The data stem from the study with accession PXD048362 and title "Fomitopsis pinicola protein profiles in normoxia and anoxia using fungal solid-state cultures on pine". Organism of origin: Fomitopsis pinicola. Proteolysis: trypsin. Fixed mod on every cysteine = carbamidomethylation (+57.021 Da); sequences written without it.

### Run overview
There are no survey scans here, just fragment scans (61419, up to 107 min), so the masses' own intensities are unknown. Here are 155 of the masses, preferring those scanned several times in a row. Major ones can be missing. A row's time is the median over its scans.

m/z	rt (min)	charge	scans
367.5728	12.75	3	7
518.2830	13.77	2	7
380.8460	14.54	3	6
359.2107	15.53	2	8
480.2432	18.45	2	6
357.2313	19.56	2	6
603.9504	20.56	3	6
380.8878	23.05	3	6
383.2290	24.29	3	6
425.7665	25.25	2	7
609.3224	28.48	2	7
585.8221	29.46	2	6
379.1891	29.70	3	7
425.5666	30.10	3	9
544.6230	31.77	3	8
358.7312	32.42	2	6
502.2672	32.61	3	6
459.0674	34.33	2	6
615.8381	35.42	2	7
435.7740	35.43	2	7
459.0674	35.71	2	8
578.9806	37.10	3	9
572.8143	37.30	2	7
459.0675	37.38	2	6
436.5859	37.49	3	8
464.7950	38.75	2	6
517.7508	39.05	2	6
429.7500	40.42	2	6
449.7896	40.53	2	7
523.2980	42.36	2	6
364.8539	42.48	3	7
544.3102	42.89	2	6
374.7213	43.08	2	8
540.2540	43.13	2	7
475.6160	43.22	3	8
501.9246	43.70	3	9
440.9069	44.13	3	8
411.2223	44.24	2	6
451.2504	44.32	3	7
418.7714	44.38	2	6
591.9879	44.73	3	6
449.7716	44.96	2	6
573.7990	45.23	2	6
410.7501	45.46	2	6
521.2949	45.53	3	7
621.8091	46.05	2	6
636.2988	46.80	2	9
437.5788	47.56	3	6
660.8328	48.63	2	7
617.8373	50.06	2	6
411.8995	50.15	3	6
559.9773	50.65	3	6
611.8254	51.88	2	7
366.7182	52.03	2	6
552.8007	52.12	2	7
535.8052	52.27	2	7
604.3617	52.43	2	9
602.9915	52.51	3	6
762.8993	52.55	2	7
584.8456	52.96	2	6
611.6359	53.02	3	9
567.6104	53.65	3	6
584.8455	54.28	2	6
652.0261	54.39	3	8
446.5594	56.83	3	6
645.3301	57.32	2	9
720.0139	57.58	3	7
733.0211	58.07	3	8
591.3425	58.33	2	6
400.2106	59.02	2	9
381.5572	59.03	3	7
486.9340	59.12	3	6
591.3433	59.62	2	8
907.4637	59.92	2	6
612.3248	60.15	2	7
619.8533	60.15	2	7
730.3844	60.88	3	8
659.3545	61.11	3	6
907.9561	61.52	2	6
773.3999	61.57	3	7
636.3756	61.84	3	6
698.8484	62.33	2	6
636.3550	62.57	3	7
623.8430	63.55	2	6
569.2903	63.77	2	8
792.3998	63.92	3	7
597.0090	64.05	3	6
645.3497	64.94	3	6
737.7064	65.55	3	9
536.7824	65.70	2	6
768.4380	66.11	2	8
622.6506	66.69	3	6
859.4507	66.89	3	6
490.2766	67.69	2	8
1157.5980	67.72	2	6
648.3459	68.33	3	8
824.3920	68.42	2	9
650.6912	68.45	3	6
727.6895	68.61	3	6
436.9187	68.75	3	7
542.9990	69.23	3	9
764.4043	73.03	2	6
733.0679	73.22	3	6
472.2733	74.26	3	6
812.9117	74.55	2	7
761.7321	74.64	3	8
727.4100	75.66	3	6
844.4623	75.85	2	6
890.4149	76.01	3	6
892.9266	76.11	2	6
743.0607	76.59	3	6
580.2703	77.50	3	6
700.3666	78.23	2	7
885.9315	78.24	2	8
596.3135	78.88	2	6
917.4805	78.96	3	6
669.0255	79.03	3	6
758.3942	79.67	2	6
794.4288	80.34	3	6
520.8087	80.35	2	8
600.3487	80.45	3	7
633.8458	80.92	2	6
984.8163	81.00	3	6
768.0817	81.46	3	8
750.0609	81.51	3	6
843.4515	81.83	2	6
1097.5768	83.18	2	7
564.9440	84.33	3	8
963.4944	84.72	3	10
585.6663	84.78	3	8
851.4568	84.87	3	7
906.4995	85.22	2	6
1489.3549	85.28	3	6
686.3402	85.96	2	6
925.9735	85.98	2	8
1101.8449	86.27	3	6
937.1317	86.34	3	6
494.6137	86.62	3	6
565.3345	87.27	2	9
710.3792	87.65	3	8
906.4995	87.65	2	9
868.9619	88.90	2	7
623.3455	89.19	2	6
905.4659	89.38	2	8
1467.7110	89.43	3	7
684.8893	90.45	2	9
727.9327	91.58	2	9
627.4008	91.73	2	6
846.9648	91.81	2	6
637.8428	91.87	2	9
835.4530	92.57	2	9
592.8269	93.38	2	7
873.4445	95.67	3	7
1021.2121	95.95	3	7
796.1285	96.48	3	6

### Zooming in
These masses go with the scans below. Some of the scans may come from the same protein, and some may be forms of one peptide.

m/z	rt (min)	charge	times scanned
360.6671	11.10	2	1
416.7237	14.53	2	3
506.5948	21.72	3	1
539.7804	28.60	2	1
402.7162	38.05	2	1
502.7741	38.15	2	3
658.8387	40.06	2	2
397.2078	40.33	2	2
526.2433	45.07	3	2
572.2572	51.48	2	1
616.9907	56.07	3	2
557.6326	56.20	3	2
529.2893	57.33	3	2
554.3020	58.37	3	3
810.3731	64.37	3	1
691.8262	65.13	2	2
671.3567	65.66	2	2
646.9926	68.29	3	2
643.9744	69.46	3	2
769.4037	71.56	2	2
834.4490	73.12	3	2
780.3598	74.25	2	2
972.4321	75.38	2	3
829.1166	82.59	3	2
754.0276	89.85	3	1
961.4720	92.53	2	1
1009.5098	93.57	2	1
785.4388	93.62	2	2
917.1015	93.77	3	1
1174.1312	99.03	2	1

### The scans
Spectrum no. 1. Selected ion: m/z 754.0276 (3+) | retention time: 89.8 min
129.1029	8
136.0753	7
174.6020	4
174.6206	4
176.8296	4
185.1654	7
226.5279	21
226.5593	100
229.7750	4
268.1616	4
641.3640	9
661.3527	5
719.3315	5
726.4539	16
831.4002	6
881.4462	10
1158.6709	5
Peak labels: {"661.3527": "y6", "881.4462": "y8", "719.3315": "b7", "129.1029": "y1-H2O", "185.1654": "a2", "136.0753": "immonium Y"}
Leading candidate: LVTSSCAIVADMMGYTANVEK [low, 60%]
From: Histidine kinase/HSP90-like ATPase domain-containing protein (FOMPIDRAFT_1022261, S8EHG1, Fomitopsis schrenkii), if the peptide is right

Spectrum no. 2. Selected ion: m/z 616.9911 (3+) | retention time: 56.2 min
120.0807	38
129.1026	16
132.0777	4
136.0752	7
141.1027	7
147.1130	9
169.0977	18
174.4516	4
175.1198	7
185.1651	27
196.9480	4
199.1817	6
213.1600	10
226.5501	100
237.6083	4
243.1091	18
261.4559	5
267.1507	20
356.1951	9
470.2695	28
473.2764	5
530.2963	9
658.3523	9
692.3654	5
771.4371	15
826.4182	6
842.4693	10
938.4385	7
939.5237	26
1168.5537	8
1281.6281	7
Peak labels: {"147.1130": "y1", "692.3654": "y6", "938.4385": "y8", "1168.5537": "y10", "1281.6281": "y11", "213.1600": "b2", "129.1026": "y1-H2O", "185.1651": "a2"}
Leading candidate: VLNQILTEMDGM(ox)NVKK [medium, 70%]; or VLNQILTEM(ox)DGMNVKK [very low, 20%]
From: Valosin-containing protein (DAEQUDRAFT_710498, A0A165QCI0, Daedalea quercina)

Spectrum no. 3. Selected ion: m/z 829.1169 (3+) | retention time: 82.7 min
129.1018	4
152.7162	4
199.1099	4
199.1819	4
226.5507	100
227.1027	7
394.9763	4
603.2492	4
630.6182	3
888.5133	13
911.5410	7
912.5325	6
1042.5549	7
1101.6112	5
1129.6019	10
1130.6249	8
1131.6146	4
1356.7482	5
Peak labels: {"888.5133": "y9", "1130.6249": "y11", "1356.7482": "y13", "911.5410": "b9", "1042.5549": "b10", "1129.6019": "b11", "129.1018": "y1-H2O", "1101.6112": "a11"}
Leading candidate: VVIRDTGIGMSPEELTANLGTLAK [low, 60%]
From: Histidine kinase/HSP90-like ATPase domain-containing protein (FOMPIDRAFT_1022261, S8EHG1, Fomitopsis schrenkii), if the peptide is right

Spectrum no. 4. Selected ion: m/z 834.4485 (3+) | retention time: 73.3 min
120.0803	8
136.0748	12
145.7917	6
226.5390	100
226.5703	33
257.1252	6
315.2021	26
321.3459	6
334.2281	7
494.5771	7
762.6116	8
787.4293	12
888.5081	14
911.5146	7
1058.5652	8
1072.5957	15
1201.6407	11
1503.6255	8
Peak labels: {"888.5081": "y9", "1201.6407": "y23^2", "911.5146": "b9", "1058.5652": "b10"}
Leading candidate: VVIRDTGIGM(ox)SPEELTANLGTLAK [low, 60%]
From: Histidine kinase/HSP90-like ATPase domain-containing protein (FOMPIDRAFT_1022261, S8EHG1, Fomitopsis schrenkii), if the peptide is right

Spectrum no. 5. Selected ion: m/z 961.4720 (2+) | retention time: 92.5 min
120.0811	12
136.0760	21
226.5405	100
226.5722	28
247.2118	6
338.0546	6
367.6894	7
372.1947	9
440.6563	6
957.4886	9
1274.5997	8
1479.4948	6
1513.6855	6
Peak labels: {"957.4886": "y9", "1274.5997": "y12", "372.1947": "b3", "120.0811": "immonium F", "136.0760": "immonium Y"}
Leading candidate: (pyro)-QIFYLADMGTTTEHLAK [low, 60%]
From: Histidine kinase/HSP90-like ATPase domain-containing protein (FOMPIDRAFT_1022261, S8EHG1, Fomitopsis schrenkii), if the peptide is right

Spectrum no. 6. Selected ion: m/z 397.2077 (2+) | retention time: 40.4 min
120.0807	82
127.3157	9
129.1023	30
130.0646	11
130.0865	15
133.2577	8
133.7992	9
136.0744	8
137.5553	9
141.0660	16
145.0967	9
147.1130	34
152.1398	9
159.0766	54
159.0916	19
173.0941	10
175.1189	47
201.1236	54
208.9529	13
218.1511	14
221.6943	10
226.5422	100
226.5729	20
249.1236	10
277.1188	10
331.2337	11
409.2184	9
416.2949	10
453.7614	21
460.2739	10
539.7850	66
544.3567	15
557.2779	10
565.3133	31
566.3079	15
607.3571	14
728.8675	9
Peak labels: no ion series assigned
Leading candidate: none found

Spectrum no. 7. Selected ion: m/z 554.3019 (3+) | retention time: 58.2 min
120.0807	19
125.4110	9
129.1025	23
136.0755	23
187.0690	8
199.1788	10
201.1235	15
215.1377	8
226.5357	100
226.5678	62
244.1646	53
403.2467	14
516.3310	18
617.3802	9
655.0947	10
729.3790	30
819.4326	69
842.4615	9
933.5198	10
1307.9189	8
Peak labels: {"244.1646": "y2", "729.3790": "y7", "842.4615": "y8", "403.2467": "b3", "516.3310": "b4", "617.3802": "b5", "819.4326": "b7", "129.1025": "y1-H2O", "120.0807": "b2-NH3^2", "215.1377": "internal IT"}
Leading candidate: RVFITSDLGEDALPK [fairly high, 90%]
From: Histidine kinase/HSP90-like ATPase domain-containing protein (FOMPIDRAFT_1022261, S8EHG1, Fomitopsis schrenkii)

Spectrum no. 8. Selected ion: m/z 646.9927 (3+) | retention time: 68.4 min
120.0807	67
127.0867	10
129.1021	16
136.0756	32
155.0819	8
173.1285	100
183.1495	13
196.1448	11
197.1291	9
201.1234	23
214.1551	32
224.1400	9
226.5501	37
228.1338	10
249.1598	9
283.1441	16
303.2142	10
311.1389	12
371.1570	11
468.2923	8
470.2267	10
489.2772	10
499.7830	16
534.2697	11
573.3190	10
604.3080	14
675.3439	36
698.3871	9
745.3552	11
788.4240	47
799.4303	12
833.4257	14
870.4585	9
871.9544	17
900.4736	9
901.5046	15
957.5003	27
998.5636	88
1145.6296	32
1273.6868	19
Peak labels: {"468.2923": "y4", "698.3871": "y6", "799.4303": "y7", "900.4736": "y8", "957.5003": "y9", "604.3080": "y16^3", "129.1021": "y1-H2O", "201.1234": "y2-NH3", "224.1400": "b2-H2O", "534.2697": "b4-H2O", "833.4257": "b7-H2O", "214.1551": "a2", "120.0807": "immonium F", "136.0756": "immonium Y"}
Leading candidate: QIFYLADMGTTTEHLAK [fairly high, 90%]
From: Histidine kinase/HSP90-like ATPase domain-containing protein (FOMPIDRAFT_1022261, S8EHG1, Fomitopsis schrenkii)

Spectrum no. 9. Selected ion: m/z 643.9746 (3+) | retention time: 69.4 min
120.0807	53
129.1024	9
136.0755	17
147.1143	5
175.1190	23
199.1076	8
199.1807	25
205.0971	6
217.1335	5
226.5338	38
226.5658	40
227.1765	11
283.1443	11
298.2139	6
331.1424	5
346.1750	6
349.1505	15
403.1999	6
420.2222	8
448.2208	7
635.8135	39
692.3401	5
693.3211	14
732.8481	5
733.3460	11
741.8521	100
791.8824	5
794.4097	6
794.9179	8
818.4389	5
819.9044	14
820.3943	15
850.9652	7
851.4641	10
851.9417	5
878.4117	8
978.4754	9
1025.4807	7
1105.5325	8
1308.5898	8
Peak labels: {"175.1190": "y1", "635.8135": "y10^2", "693.3211": "y11^2", "741.8521": "y12^2", "819.9044": "y14^2", "349.1505": "b4", "448.2208": "b5", "878.4117": "b16^2", "732.8481": "y12-H2O^2", "733.3460": "y12-NH3^2", "331.1424": "b4-H2O", "420.2222": "a5", "205.0971": "internal GF", "120.0807": "immonium F"}
Leading candidate: SGFGVPDSNEFFTRVDR [fairly high, 90%]
From: Histidine kinase/HSP90-like ATPase domain-containing protein (FOMPIDRAFT_1022261, S8EHG1, Fomitopsis schrenkii)

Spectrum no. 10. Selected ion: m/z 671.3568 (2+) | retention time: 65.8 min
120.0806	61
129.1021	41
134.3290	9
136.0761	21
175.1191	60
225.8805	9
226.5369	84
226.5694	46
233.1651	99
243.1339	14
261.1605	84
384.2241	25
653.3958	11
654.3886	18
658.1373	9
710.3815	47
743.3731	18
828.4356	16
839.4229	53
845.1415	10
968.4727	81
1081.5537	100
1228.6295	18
Peak labels: {"175.1191": "y1", "710.3815": "y6", "839.4229": "y7", "968.4727": "y8", "1081.5537": "y9", "1228.6295": "y10", "261.1605": "b2", "233.1651": "a2", "243.1339": "internal LE", "120.0806": "immonium F", "136.0761": "immonium Y"}
Leading candidate: IFLEEGTTLYR [high, 99%]
From: Mitochondrial carrier protein (FOMPIDRAFT_1025127, S8E1H9, Fomitopsis schrenkii)

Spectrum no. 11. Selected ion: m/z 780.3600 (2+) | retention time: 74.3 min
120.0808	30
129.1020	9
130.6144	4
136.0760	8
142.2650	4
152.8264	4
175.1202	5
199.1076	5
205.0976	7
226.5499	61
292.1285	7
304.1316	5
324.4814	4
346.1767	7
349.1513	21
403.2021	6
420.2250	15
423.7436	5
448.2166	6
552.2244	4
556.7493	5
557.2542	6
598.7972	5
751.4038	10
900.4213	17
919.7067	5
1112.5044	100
Relative to scan 9, the neutral mass is about 370.20 Da lighter. Shared peaks include that scan's b4, b5 and y1. Shifted by that mass, divided by the ion's charge: scan 9's y12^2 to 556.7493 (y9^2 here).
Peak labels: {"175.1202": "y1", "900.4213": "y7", "1112.5044": "y9", "556.7493": "y9^2", "292.1285": "b3", "349.1513": "b4", "448.2166": "b5", "420.2250": "a5", "205.0976": "internal GF", "120.0808": "immonium F", "557.2542": "y9^2+i"}
Leading candidate: SGFGVPDSNEFFTR [fairly high, 90%]
From: Histidine kinase/HSP90-like ATPase domain-containing protein (FOMPIDRAFT_1022261, S8EHG1, Fomitopsis schrenkii)

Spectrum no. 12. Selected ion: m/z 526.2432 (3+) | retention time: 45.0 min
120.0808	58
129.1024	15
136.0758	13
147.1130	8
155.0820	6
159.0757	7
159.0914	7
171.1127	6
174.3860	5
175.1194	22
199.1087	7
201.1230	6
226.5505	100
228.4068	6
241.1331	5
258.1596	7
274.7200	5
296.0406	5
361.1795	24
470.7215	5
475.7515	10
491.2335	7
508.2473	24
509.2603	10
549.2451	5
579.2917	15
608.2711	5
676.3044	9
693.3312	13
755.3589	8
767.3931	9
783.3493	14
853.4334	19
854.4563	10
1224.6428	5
Peak labels: {"175.1194": "y1", "361.1795": "y3", "508.2473": "y4", "579.2917": "y5", "693.3312": "y6", "549.2451": "b4", "783.3493": "b6", "491.2335": "y4-NH3", "676.3044": "y6-NH3", "120.0808": "immonium F", "136.0758": "immonium Y"}
Leading candidate: NYRDSFTNAFGER [high, 99%]
From: Mitochondrial carrier protein (FOMPIDRAFT_1025127, S8E1H9, Fomitopsis schrenkii)

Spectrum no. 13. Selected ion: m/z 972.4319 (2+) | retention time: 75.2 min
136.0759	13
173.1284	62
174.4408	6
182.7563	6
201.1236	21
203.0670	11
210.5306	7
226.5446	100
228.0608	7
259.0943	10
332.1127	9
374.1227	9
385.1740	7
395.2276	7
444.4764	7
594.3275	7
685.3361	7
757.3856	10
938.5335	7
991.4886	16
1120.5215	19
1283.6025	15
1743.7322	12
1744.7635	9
Peak labels: {"395.2276": "y3", "594.3275": "y5", "757.3856": "y6", "991.4886": "y8", "1120.5215": "y9", "1283.6025": "y10", "1743.7322": "y14", "201.1236": "b2", "385.1740": "b4-H2O", "173.1284": "a2", "203.0670": "internal SD", "259.0943": "internal EE", "136.0759": "immonium Y"}
Leading candidate: TVSDEEYESFYQATFK [fairly high, 90%]
From: Histidine kinase/HSP90-like ATPase domain-containing protein (FOMPIDRAFT_1022261, S8EHG1, Fomitopsis schrenkii)

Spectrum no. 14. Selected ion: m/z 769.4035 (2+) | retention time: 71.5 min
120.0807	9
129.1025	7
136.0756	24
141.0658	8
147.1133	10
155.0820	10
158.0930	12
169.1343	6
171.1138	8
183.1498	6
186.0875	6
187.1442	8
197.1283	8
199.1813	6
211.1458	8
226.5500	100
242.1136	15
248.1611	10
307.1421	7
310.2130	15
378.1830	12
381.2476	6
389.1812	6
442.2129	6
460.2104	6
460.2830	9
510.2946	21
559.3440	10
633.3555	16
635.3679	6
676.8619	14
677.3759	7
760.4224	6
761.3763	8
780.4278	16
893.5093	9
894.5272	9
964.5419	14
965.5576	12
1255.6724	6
Peak labels: {"147.1133": "y1", "248.1611": "y2", "633.3555": "y7", "780.4278": "y8", "893.5093": "y9", "964.5419": "y10", "1255.6724": "y13", "676.8619": "y14^2", "186.0875": "b2", "129.1025": "y1-H2O", "158.0930": "a2", "242.1136": "internal PGS", "389.1812": "internal PGSF", "120.0807": "immonium F"}
Leading candidate: NAPGSFALFGASAVTK [high, 99%]
From: Mitochondrial carrier protein (FOMPIDRAFT_1025127, S8E1H9, Fomitopsis schrenkii)

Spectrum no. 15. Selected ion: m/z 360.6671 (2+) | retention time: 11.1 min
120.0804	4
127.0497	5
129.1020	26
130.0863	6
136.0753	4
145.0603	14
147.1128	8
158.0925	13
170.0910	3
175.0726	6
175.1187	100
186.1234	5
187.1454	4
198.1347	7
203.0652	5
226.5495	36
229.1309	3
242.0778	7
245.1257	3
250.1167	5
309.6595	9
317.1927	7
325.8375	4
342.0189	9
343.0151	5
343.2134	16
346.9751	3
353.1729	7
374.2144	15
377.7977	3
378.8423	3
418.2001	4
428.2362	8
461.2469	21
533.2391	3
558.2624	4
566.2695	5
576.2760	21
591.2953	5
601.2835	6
Peak labels: {"175.1187": "y1", "317.1927": "y3", "374.2144": "y4", "461.2469": "y5", "576.2760": "y6", "145.0603": "b2", "158.0925": "y1-NH3", "229.1309": "y2-NH3", "558.2624": "y6-H2O", "127.0497": "b2-H2O", "242.0778": "b3-H2O", "175.0726": "internal SD-CO", "203.0652": "internal SD"}
Leading candidate: GSDSGAAR [fairly high, 90%]
From: Mitochondrial carrier protein (FOMPIDRAFT_1025127, S8E1H9, Fomitopsis schrenkii)

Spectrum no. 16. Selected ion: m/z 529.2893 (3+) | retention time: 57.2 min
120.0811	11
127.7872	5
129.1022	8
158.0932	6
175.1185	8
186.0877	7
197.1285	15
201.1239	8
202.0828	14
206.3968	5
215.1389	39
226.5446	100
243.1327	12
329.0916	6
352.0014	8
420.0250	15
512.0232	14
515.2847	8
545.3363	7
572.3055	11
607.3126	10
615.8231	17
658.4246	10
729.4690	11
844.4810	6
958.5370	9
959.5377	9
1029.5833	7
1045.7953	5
Peak labels: {"175.1185": "y1", "545.3363": "y4", "658.4246": "y5", "729.4690": "y6", "844.4810": "y7", "958.5370": "y8", "1029.5833": "y9", "515.2847": "y9^2", "572.3055": "y10^2", "615.8231": "y11^2", "243.1327": "b2", "158.0932": "y1-NH3", "607.3126": "y11-NH3^2", "215.1389": "a2", "186.0877": "internal NA", "201.1239": "internal IS", "202.0828": "internal SN", "959.5377": "y8+i"}
Leading candidate: ELISNANDALEKLR [high, 99%]
From: Histidine kinase/HSP90-like ATPase domain-containing protein (FOMPIDRAFT_1022261, S8EHG1, Fomitopsis schrenkii)

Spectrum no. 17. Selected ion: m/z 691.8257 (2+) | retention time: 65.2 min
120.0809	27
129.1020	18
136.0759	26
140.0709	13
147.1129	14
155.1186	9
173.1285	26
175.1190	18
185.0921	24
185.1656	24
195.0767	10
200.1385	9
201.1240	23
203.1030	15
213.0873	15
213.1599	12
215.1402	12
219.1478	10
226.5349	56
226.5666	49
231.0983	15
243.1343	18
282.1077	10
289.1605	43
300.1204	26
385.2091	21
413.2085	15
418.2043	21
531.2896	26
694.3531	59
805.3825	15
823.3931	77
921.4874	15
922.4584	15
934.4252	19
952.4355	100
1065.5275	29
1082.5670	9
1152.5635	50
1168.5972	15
Peak labels: {"175.1190": "y1", "289.1605": "y2", "418.2043": "y3", "531.2896": "y4", "694.3531": "y5", "823.3931": "y6", "952.4355": "y7", "1065.5275": "y8", "1152.5635": "y9", "231.0983": "b2", "805.3825": "y6-H2O", "934.4252": "y7-H2O", "213.0873": "b2-H2O", "300.1204": "b3-H2O", "413.2085": "b4-H2O", "203.1030": "a2", "173.1285": "internal SL-CO", "201.1240": "internal SL", "215.1402": "internal LE-CO", "243.1343": "internal LE", "136.0759": "immonium Y"}
Leading candidate: ETSLEEYLENR [high, 99%]
From: Histidine kinase/HSP90-like ATPase domain-containing protein (FOMPIDRAFT_1022261, S8EHG1, Fomitopsis schrenkii)

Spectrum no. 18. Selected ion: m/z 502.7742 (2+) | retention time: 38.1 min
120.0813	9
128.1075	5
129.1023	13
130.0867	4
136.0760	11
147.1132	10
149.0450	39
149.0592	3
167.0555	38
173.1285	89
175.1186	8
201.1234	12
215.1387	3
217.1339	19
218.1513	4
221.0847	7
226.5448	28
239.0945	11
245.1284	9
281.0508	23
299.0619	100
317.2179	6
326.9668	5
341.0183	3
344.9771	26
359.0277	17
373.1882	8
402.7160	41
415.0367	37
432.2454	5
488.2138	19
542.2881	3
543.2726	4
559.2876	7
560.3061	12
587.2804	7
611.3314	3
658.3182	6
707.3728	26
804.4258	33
Peak labels: {"147.1132": "y1", "218.1513": "y2", "317.2179": "y3", "432.2454": "y4", "560.3061": "y5", "707.3728": "y6", "804.4258": "y7", "402.7160": "y7^2", "201.1234": "b2", "129.1023": "y1-H2O", "130.0867": "y1-NH3", "542.2881": "y5-H2O", "543.2726": "y5-NH3", "173.1285": "a2", "373.1882": "internal PFQ", "488.2138": "internal PFQD", "587.2804": "internal PFQDV", "658.3182": "internal PFQDVA", "120.0813": "immonium F"}
Leading candidate: TVPFQDVAK [high, 99%]
From: Histidine kinase/HSP90-like ATPase domain-containing protein (FOMPIDRAFT_1022261, S8EHG1, Fomitopsis schrenkii)

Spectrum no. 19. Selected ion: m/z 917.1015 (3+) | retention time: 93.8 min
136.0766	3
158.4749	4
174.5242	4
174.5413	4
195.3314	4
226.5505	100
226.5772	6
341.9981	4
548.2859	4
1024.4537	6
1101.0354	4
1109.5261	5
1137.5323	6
Peak labels: {"548.2859": "y5", "1024.4537": "y9", "1137.5323": "y10", "1101.0354": "y21-NH3^2"}
Leading candidate: GGSSGDAGGAGDRVLNQILTEMDGMNVK [low, 60%]
From: Valosin-containing protein (DAEQUDRAFT_710498, A0A165QCI0, Daedalea quercina), if the peptide is right

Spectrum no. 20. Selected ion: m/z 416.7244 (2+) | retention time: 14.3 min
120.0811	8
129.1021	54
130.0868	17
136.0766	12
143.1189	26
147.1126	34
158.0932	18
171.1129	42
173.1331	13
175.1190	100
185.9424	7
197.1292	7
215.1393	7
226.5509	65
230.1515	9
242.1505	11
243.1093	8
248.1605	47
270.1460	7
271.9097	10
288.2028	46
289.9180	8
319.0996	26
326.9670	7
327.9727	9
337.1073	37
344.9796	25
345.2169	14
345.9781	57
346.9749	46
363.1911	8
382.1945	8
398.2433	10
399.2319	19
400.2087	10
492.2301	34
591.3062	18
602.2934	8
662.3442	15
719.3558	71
Peak labels: {"147.1126": "y1", "248.1605": "y2", "363.1911": "y3", "492.2301": "y4", "591.3062": "y5", "662.3442": "y6", "719.3558": "y7", "171.1129": "b2", "242.1505": "b3", "129.1021": "y1-H2O", "130.0868": "y1-NH3", "230.1515": "y2-H2O", "143.1189": "a2"}
Leading candidate: LGAVEDTK [high, 99%]
From: Histidine kinase/HSP90-like ATPase domain-containing protein (FOMPIDRAFT_1022261, S8EHG1, Fomitopsis schrenkii)

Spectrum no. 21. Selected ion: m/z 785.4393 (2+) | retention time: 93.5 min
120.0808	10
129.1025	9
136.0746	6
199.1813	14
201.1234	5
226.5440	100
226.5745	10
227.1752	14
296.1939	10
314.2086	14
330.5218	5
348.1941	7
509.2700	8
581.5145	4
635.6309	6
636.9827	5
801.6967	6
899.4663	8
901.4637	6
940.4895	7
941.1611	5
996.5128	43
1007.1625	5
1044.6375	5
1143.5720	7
Peak labels: {"509.2700": "y5", "899.4663": "y9", "996.5128": "y10", "1143.5720": "y11", "227.1752": "b2", "314.2086": "b3", "129.1025": "y1-H2O", "296.1939": "b3-H2O", "199.1813": "a2", "201.1234": "internal LS", "348.1941": "internal SLF", "120.0808": "immonium F", "136.0746": "immonium Y"}
Leading candidate: LLSLFPGLGYAAGYK [fairly high, 90%]
From: Mitochondrial carrier protein (FOMPIDRAFT_1025127, S8E1H9, Fomitopsis schrenkii)

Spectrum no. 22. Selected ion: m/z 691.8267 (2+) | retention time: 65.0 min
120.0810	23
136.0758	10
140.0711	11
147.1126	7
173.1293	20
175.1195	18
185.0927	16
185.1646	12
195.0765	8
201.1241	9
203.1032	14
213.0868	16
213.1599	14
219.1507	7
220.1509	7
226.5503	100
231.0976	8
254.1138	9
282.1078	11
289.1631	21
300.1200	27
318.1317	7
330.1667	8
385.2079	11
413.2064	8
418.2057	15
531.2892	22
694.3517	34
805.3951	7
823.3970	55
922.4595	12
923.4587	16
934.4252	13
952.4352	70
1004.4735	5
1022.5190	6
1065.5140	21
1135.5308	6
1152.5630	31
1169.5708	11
Same precursor as scan 17 and at about the same time. Shared peaks include scan 17's y2, y3, y4, y5, y6, y7, y8 and y9.
Peak labels: {"175.1195": "y1", "289.1631": "y2", "418.2057": "y3", "531.2892": "y4", "694.3517": "y5", "823.3970": "y6", "952.4352": "y7", "1065.5140": "y8", "1152.5630": "y9", "231.0976": "b2", "318.1317": "b3", "805.3951": "y6-H2O", "934.4252": "y7-H2O", "1135.5308": "y9-NH3", "213.0868": "b2-H2O", "300.1200": "b3-H2O", "413.2064": "b4-H2O", "203.1032": "a2", "173.1293": "internal SL-CO", "201.1241": "internal SL", "330.1667": "internal SLE", "136.0758": "immonium Y"}
Leading candidate: ETSLEEYLENR [high, 99%]
From: Histidine kinase/HSP90-like ATPase domain-containing protein (FOMPIDRAFT_1022261, S8EHG1, Fomitopsis schrenkii)

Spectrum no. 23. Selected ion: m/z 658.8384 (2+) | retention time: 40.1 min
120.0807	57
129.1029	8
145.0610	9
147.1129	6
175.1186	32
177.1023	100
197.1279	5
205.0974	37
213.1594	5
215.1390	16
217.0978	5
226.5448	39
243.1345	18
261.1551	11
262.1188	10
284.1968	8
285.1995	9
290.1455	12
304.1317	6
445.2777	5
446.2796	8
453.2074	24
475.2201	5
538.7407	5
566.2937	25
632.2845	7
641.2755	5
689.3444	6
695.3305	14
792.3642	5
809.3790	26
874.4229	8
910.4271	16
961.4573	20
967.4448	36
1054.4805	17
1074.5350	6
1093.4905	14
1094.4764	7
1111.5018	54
Peak labels: {"147.1129": "y1", "689.3444": "y6", "874.4229": "y8", "961.4573": "y9", "1074.5350": "y10", "243.1345": "b2", "129.1029": "y1-H2O", "910.4271": "b9-H2O", "215.1390": "a2"}
Leading candidate: ELISNANDALEK [fairly high, 90%]
From: Histidine kinase/HSP90-like ATPase domain-containing protein (FOMPIDRAFT_1022261, S8EHG1, Fomitopsis schrenkii)
Probably mixed in: GFGSGTNELYDR, charge 2, m/z 658.30; its peaks: y1 175.1186, b2 205.0974, b3 262.1188, y2 290.1455, y3 453.2074, y4 566.2937, y5 695.3305, y6 809.3790, y8 967.4448, y9 1054.4805, y10 1111.5018

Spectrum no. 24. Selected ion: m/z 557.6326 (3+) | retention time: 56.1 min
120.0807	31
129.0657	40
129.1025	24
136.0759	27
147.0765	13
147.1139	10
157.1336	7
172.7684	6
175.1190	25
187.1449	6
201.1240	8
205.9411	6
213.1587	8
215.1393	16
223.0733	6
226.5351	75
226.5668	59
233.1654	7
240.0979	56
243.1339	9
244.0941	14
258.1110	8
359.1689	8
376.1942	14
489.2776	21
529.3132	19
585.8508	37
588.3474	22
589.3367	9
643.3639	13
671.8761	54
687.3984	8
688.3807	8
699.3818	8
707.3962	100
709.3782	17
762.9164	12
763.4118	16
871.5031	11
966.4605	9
Peak labels: {"175.1190": "y1", "376.1942": "y3", "489.2776": "y4", "588.3474": "y5", "529.3132": "y9^2", "585.8508": "y10^2", "643.3639": "y11^2", "671.8761": "y12^2", "707.3962": "y13^2", "258.1110": "b2", "359.1689": "y3-NH3", "762.9164": "y14-NH3^2", "240.0979": "b2-H2O", "966.4605": "b9-H2O", "129.0657": "internal AG", "201.1240": "internal IS", "213.1587": "internal IV", "244.0941": "internal AGD", "763.4118": "y14-NH3^2+i"}
Leading candidate: EQAGDIVRDVVISNR [high, 99%]
From: Histidine kinase/HSP90-like ATPase domain-containing protein (FOMPIDRAFT_1022261, S8EHG1, Fomitopsis schrenkii)

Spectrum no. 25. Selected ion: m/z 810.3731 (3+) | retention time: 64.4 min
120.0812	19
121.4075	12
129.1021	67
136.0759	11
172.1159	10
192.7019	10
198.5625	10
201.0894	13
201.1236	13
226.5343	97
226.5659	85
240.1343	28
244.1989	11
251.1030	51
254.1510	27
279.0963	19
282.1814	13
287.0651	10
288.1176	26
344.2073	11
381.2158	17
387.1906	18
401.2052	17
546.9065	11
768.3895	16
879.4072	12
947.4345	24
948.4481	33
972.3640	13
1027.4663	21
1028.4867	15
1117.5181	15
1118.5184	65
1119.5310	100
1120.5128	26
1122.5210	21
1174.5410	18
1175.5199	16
Peak labels: {"381.2158": "y3", "768.3895": "y8", "1027.4663": "y11", "1174.5410": "y12", "947.4345": "y18^2", "279.0963": "b2", "1118.5184": "b9", "129.1021": "y1-H2O", "251.1030": "a2", "282.1814": "internal PLA", "120.0812": "immonium F", "136.0759": "immonium Y"}
Leading candidate: DYEKPLAWDHFSGDSGSGVSFK [fairly high, 90%]
From: Histidine kinase/HSP90-like ATPase domain-containing protein (FOMPIDRAFT_1022261, S8EHG1, Fomitopsis schrenkii)

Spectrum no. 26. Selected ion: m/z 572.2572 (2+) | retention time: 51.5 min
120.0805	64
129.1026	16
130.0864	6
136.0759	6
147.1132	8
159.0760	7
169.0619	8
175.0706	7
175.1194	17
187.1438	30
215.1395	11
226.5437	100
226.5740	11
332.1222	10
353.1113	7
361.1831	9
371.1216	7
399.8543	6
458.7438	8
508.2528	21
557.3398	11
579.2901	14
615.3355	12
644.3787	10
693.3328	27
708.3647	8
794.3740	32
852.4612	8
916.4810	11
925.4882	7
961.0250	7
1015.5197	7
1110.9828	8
Relative to scan 12, the neutral mass is about 433.21 Da lighter. Shared peaks include that scan's y1, y3, y4, y5 and y6.
Peak labels: {"175.1194": "y1", "361.1831": "y3", "508.2528": "y4", "579.2901": "y5", "693.3328": "y6", "794.3740": "y7", "332.1222": "b3-H2O", "175.0706": "a2", "120.0805": "immonium F"}
Leading candidate: DSFTNAFGER [high, 99%]
From: Mitochondrial carrier protein (FOMPIDRAFT_1025127, S8E1H9, Fomitopsis schrenkii)

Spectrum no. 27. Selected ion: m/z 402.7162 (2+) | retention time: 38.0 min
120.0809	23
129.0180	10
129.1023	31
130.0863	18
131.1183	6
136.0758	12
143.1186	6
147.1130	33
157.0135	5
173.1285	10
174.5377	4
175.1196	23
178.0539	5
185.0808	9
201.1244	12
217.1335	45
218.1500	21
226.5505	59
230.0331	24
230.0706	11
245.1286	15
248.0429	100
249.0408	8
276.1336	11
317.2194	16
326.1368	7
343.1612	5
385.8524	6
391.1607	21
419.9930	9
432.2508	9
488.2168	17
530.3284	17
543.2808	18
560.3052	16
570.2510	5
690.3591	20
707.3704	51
Relative to scan 18, this peptide measures about 200.12 Da lighter. The peaks in common include scan 18's y1, y2, y3, y4, y5 and y6.
Peak labels: {"147.1130": "y1", "218.1500": "y2", "317.2194": "y3", "432.2508": "y4", "560.3052": "y5", "707.3704": "y6", "245.1286": "b2", "488.2168": "b4", "129.1023": "y1-H2O", "130.0863": "y1-NH3", "201.1244": "y2-NH3", "543.2808": "y5-NH3", "570.2510": "b5-NH3", "217.1335": "a2", "276.1336": "internal FQ", "343.1612": "internal QDV", "391.1607": "internal FQD", "120.0809": "immonium F"}
Leading candidate: PFQDVAK [high, 99%]
From: Histidine kinase/HSP90-like ATPase domain-containing protein (FOMPIDRAFT_1022261, S8EHG1, Fomitopsis schrenkii)

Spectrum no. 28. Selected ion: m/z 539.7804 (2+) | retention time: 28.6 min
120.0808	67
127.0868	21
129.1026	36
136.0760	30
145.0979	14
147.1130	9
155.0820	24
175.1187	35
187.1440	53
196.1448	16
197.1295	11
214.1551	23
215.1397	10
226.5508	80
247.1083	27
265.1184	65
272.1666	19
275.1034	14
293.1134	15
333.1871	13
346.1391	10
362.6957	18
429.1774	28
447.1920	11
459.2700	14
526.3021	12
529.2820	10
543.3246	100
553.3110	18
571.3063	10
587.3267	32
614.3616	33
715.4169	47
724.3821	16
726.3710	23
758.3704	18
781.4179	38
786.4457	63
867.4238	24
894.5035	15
Peak labels: {"175.1187": "y1", "333.1871": "y3", "543.3246": "y5", "272.1666": "y5^2", "614.3616": "y6", "786.4457": "y8", "293.1134": "b2", "526.3021": "y5-NH3", "275.1034": "b2-H2O", "346.1391": "b3-H2O", "447.1920": "b4-H2O", "265.1184": "a2", "136.0760": "immonium Y"}
Leading candidate: EYATAPLGTR [high, 99%]
From: Mitochondrial carrier protein (FOMPIDRAFT_1025127, S8E1H9, Fomitopsis schrenkii)

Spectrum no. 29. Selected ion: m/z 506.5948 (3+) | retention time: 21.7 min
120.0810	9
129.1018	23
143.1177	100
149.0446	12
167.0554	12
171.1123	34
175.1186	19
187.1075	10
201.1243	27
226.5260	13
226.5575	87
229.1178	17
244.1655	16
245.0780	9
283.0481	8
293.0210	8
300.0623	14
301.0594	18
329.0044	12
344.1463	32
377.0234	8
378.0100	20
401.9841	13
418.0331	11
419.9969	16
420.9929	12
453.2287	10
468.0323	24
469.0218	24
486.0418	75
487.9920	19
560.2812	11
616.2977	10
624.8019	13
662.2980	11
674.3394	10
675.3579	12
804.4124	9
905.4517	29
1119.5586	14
Peak labels: {"244.1655": "y2", "675.3579": "y6", "804.4124": "y7", "905.4517": "y8", "453.2287": "y8^2", "1119.5586": "y10", "560.2812": "y10^2", "624.8019": "y11^2", "674.3394": "y12^2", "171.1123": "b2", "129.1018": "y1-H2O", "616.2977": "y11-NH3^2", "143.1177": "a2", "344.1463": "internal VED"}
Leading candidate: AVVEDVTESDKTPK [high, 99%]
From: Histidine kinase/HSP90-like ATPase domain-containing protein (FOMPIDRAFT_1022261, S8EHG1, Fomitopsis schrenkii)

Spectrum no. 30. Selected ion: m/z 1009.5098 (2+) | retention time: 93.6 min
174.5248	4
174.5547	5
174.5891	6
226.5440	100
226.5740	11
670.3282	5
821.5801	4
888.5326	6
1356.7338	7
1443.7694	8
Peak labels: {"888.5326": "y9", "1356.7338": "y13", "1443.7694": "y14"}
Leading candidate: DTGIGMSPEELTANLGTLAK [low, 60%]
From: Histidine kinase/HSP90-like ATPase domain-containing protein (FOMPIDRAFT_1022261, S8EHG1, Fomitopsis schrenkii), if the peptide is right

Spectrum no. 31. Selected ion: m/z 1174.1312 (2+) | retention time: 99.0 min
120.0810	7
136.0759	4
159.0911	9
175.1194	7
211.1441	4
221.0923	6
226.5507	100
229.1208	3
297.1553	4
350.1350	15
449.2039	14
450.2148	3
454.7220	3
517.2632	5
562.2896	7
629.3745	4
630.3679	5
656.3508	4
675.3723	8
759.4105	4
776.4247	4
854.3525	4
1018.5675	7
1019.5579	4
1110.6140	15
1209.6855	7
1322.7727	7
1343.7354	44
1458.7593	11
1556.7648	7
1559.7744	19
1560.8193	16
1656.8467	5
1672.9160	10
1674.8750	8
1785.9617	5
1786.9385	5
Peak labels: {"175.1194": "y1", "629.3745": "y5", "1018.5675": "y8", "1343.7354": "y11", "221.0923": "b2", "350.1350": "b3", "449.2039": "b4", "562.2896": "b5", "675.3723": "b6", "759.4105": "y6-NH3", "120.0810": "immonium F", "136.0759": "immonium Y"}
Leading candidate: GYEVLLLTDPLDEIFVQNLR [high, 99%]
From: Histidine kinase/HSP90-like ATPase domain-containing protein (FOMPIDRAFT_1022261, S8EHG1, Fomitopsis schrenkii)

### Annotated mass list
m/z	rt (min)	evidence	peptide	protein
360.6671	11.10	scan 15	GSDSGAAR	Mitochondrial carrier protein (S8E1H9)
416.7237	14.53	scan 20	LGAVEDTK	Histidine kinase/HSP90-like ATPase domain-containing protein (S8EHG1)
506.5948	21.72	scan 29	AVVEDVTESDKTPK	Histidine kinase/HSP90-like ATPase domain-containing protein (S8EHG1)
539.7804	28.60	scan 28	EYATAPLGTR	Mitochondrial carrier protein (S8E1H9)
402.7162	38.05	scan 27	PFQDVAK	Histidine kinase/HSP90-like ATPase domain-containing protein (S8EHG1)
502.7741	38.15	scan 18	TVPFQDVAK	Histidine kinase/HSP90-like ATPase domain-containing protein (S8EHG1)
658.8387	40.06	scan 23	ELISNANDALEK	Histidine kinase/HSP90-like ATPase domain-containing protein (S8EHG1)
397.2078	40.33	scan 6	unassigned	-
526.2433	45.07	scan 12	NYRDSFTNAFGER	Mitochondrial carrier protein (S8E1H9)
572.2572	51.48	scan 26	DSFTNAFGER	Mitochondrial carrier protein (S8E1H9)
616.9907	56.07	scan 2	VLNQILTEMDGM(ox)NVKK (site uncertain)	Valosin-containing protein (A0A165QCI0)
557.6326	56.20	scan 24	EQAGDIVRDVVISNR	Histidine kinase/HSP90-like ATPase domain-containing protein (S8EHG1)
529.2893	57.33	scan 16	ELISNANDALEKLR	Histidine kinase/HSP90-like ATPase domain-containing protein (S8EHG1)
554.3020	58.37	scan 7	RVFITSDLGEDALPK	Histidine kinase/HSP90-like ATPase domain-containing protein (S8EHG1)
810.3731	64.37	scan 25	DYEKPLAWDHFSGDSGSGVSFK	Histidine kinase/HSP90-like ATPase domain-containing protein (S8EHG1)
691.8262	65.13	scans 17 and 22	ETSLEEYLENR	Histidine kinase/HSP90-like ATPase domain-containing protein (S8EHG1)
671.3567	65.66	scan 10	IFLEEGTTLYR	Mitochondrial carrier protein (S8E1H9)
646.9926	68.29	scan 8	QIFYLADMGTTTEHLAK	Histidine kinase/HSP90-like ATPase domain-containing protein (S8EHG1)
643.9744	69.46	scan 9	SGFGVPDSNEFFTRVDR	Histidine kinase/HSP90-like ATPase domain-containing protein (S8EHG1)
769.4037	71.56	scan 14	NAPGSFALFGASAVTK	Mitochondrial carrier protein (S8E1H9)
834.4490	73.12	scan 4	VVIRDTGIGM(ox)SPEELTANLGTLAK (uncertain)	Histidine kinase/HSP90-like ATPase domain-containing protein (S8EHG1), if the peptide is right
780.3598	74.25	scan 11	SGFGVPDSNEFFTR	Histidine kinase/HSP90-like ATPase domain-containing protein (S8EHG1)
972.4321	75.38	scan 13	TVSDEEYESFYQATFK	Histidine kinase/HSP90-like ATPase domain-containing protein (S8EHG1)
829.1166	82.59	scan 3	VVIRDTGIGMSPEELTANLGTLAK (uncertain)	Histidine kinase/HSP90-like ATPase domain-containing protein (S8EHG1), if the peptide is right
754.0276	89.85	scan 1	LVTSSCAIVADMMGYTANVEK (uncertain)	Histidine kinase/HSP90-like ATPase domain-containing protein (S8EHG1), if the peptide is right
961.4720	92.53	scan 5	(pyro)-QIFYLADMGTTTEHLAK (uncertain)	Histidine kinase/HSP90-like ATPase domain-containing protein (S8EHG1), if the peptide is right
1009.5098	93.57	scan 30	DTGIGMSPEELTANLGTLAK (uncertain)	Histidine kinase/HSP90-like ATPase domain-containing protein (S8EHG1), if the peptide is right
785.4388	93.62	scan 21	LLSLFPGLGYAAGYK	Mitochondrial carrier protein (S8E1H9)
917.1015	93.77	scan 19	GGSSGDAGGAGDRVLNQILTEMDGMNVK (uncertain)	Valosin-containing protein (A0A165QCI0), if the peptide is right
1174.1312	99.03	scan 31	GYEVLLLTDPLDEIFVQNLR	Histidine kinase/HSP90-like ATPase domain-containing protein (S8EHG1)

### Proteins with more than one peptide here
- Scans 7, 8, 9, 11, 13, 16, 17, 18, 20, 22, 23, 24, 25, 27, 29 and 31: 15 peptides of Histidine kinase/HSP90-like ATPase domain-containing protein (FOMPIDRAFT_1022261, S8EHG1, Fomitopsis schrenkii). These scans cover residues 59-72, 274-287, 312-349, 380-394, 462-469, 487-497, 503-519, 530-549, 553-561, 596-610 and 703-719 of its 800 residues. Scans 1, 3, 4, 5 and 30 may belong here too.
- Scans 10, 12, 14, 15, 21, 26 and 28: 7 peptides of Mitochondrial carrier protein (FOMPIDRAFT_1025127, S8E1H9, Fomitopsis schrenkii). These scans cover residues 9-16, 60-84, 105-117, 163-173 and 182-197 of its 299 residues.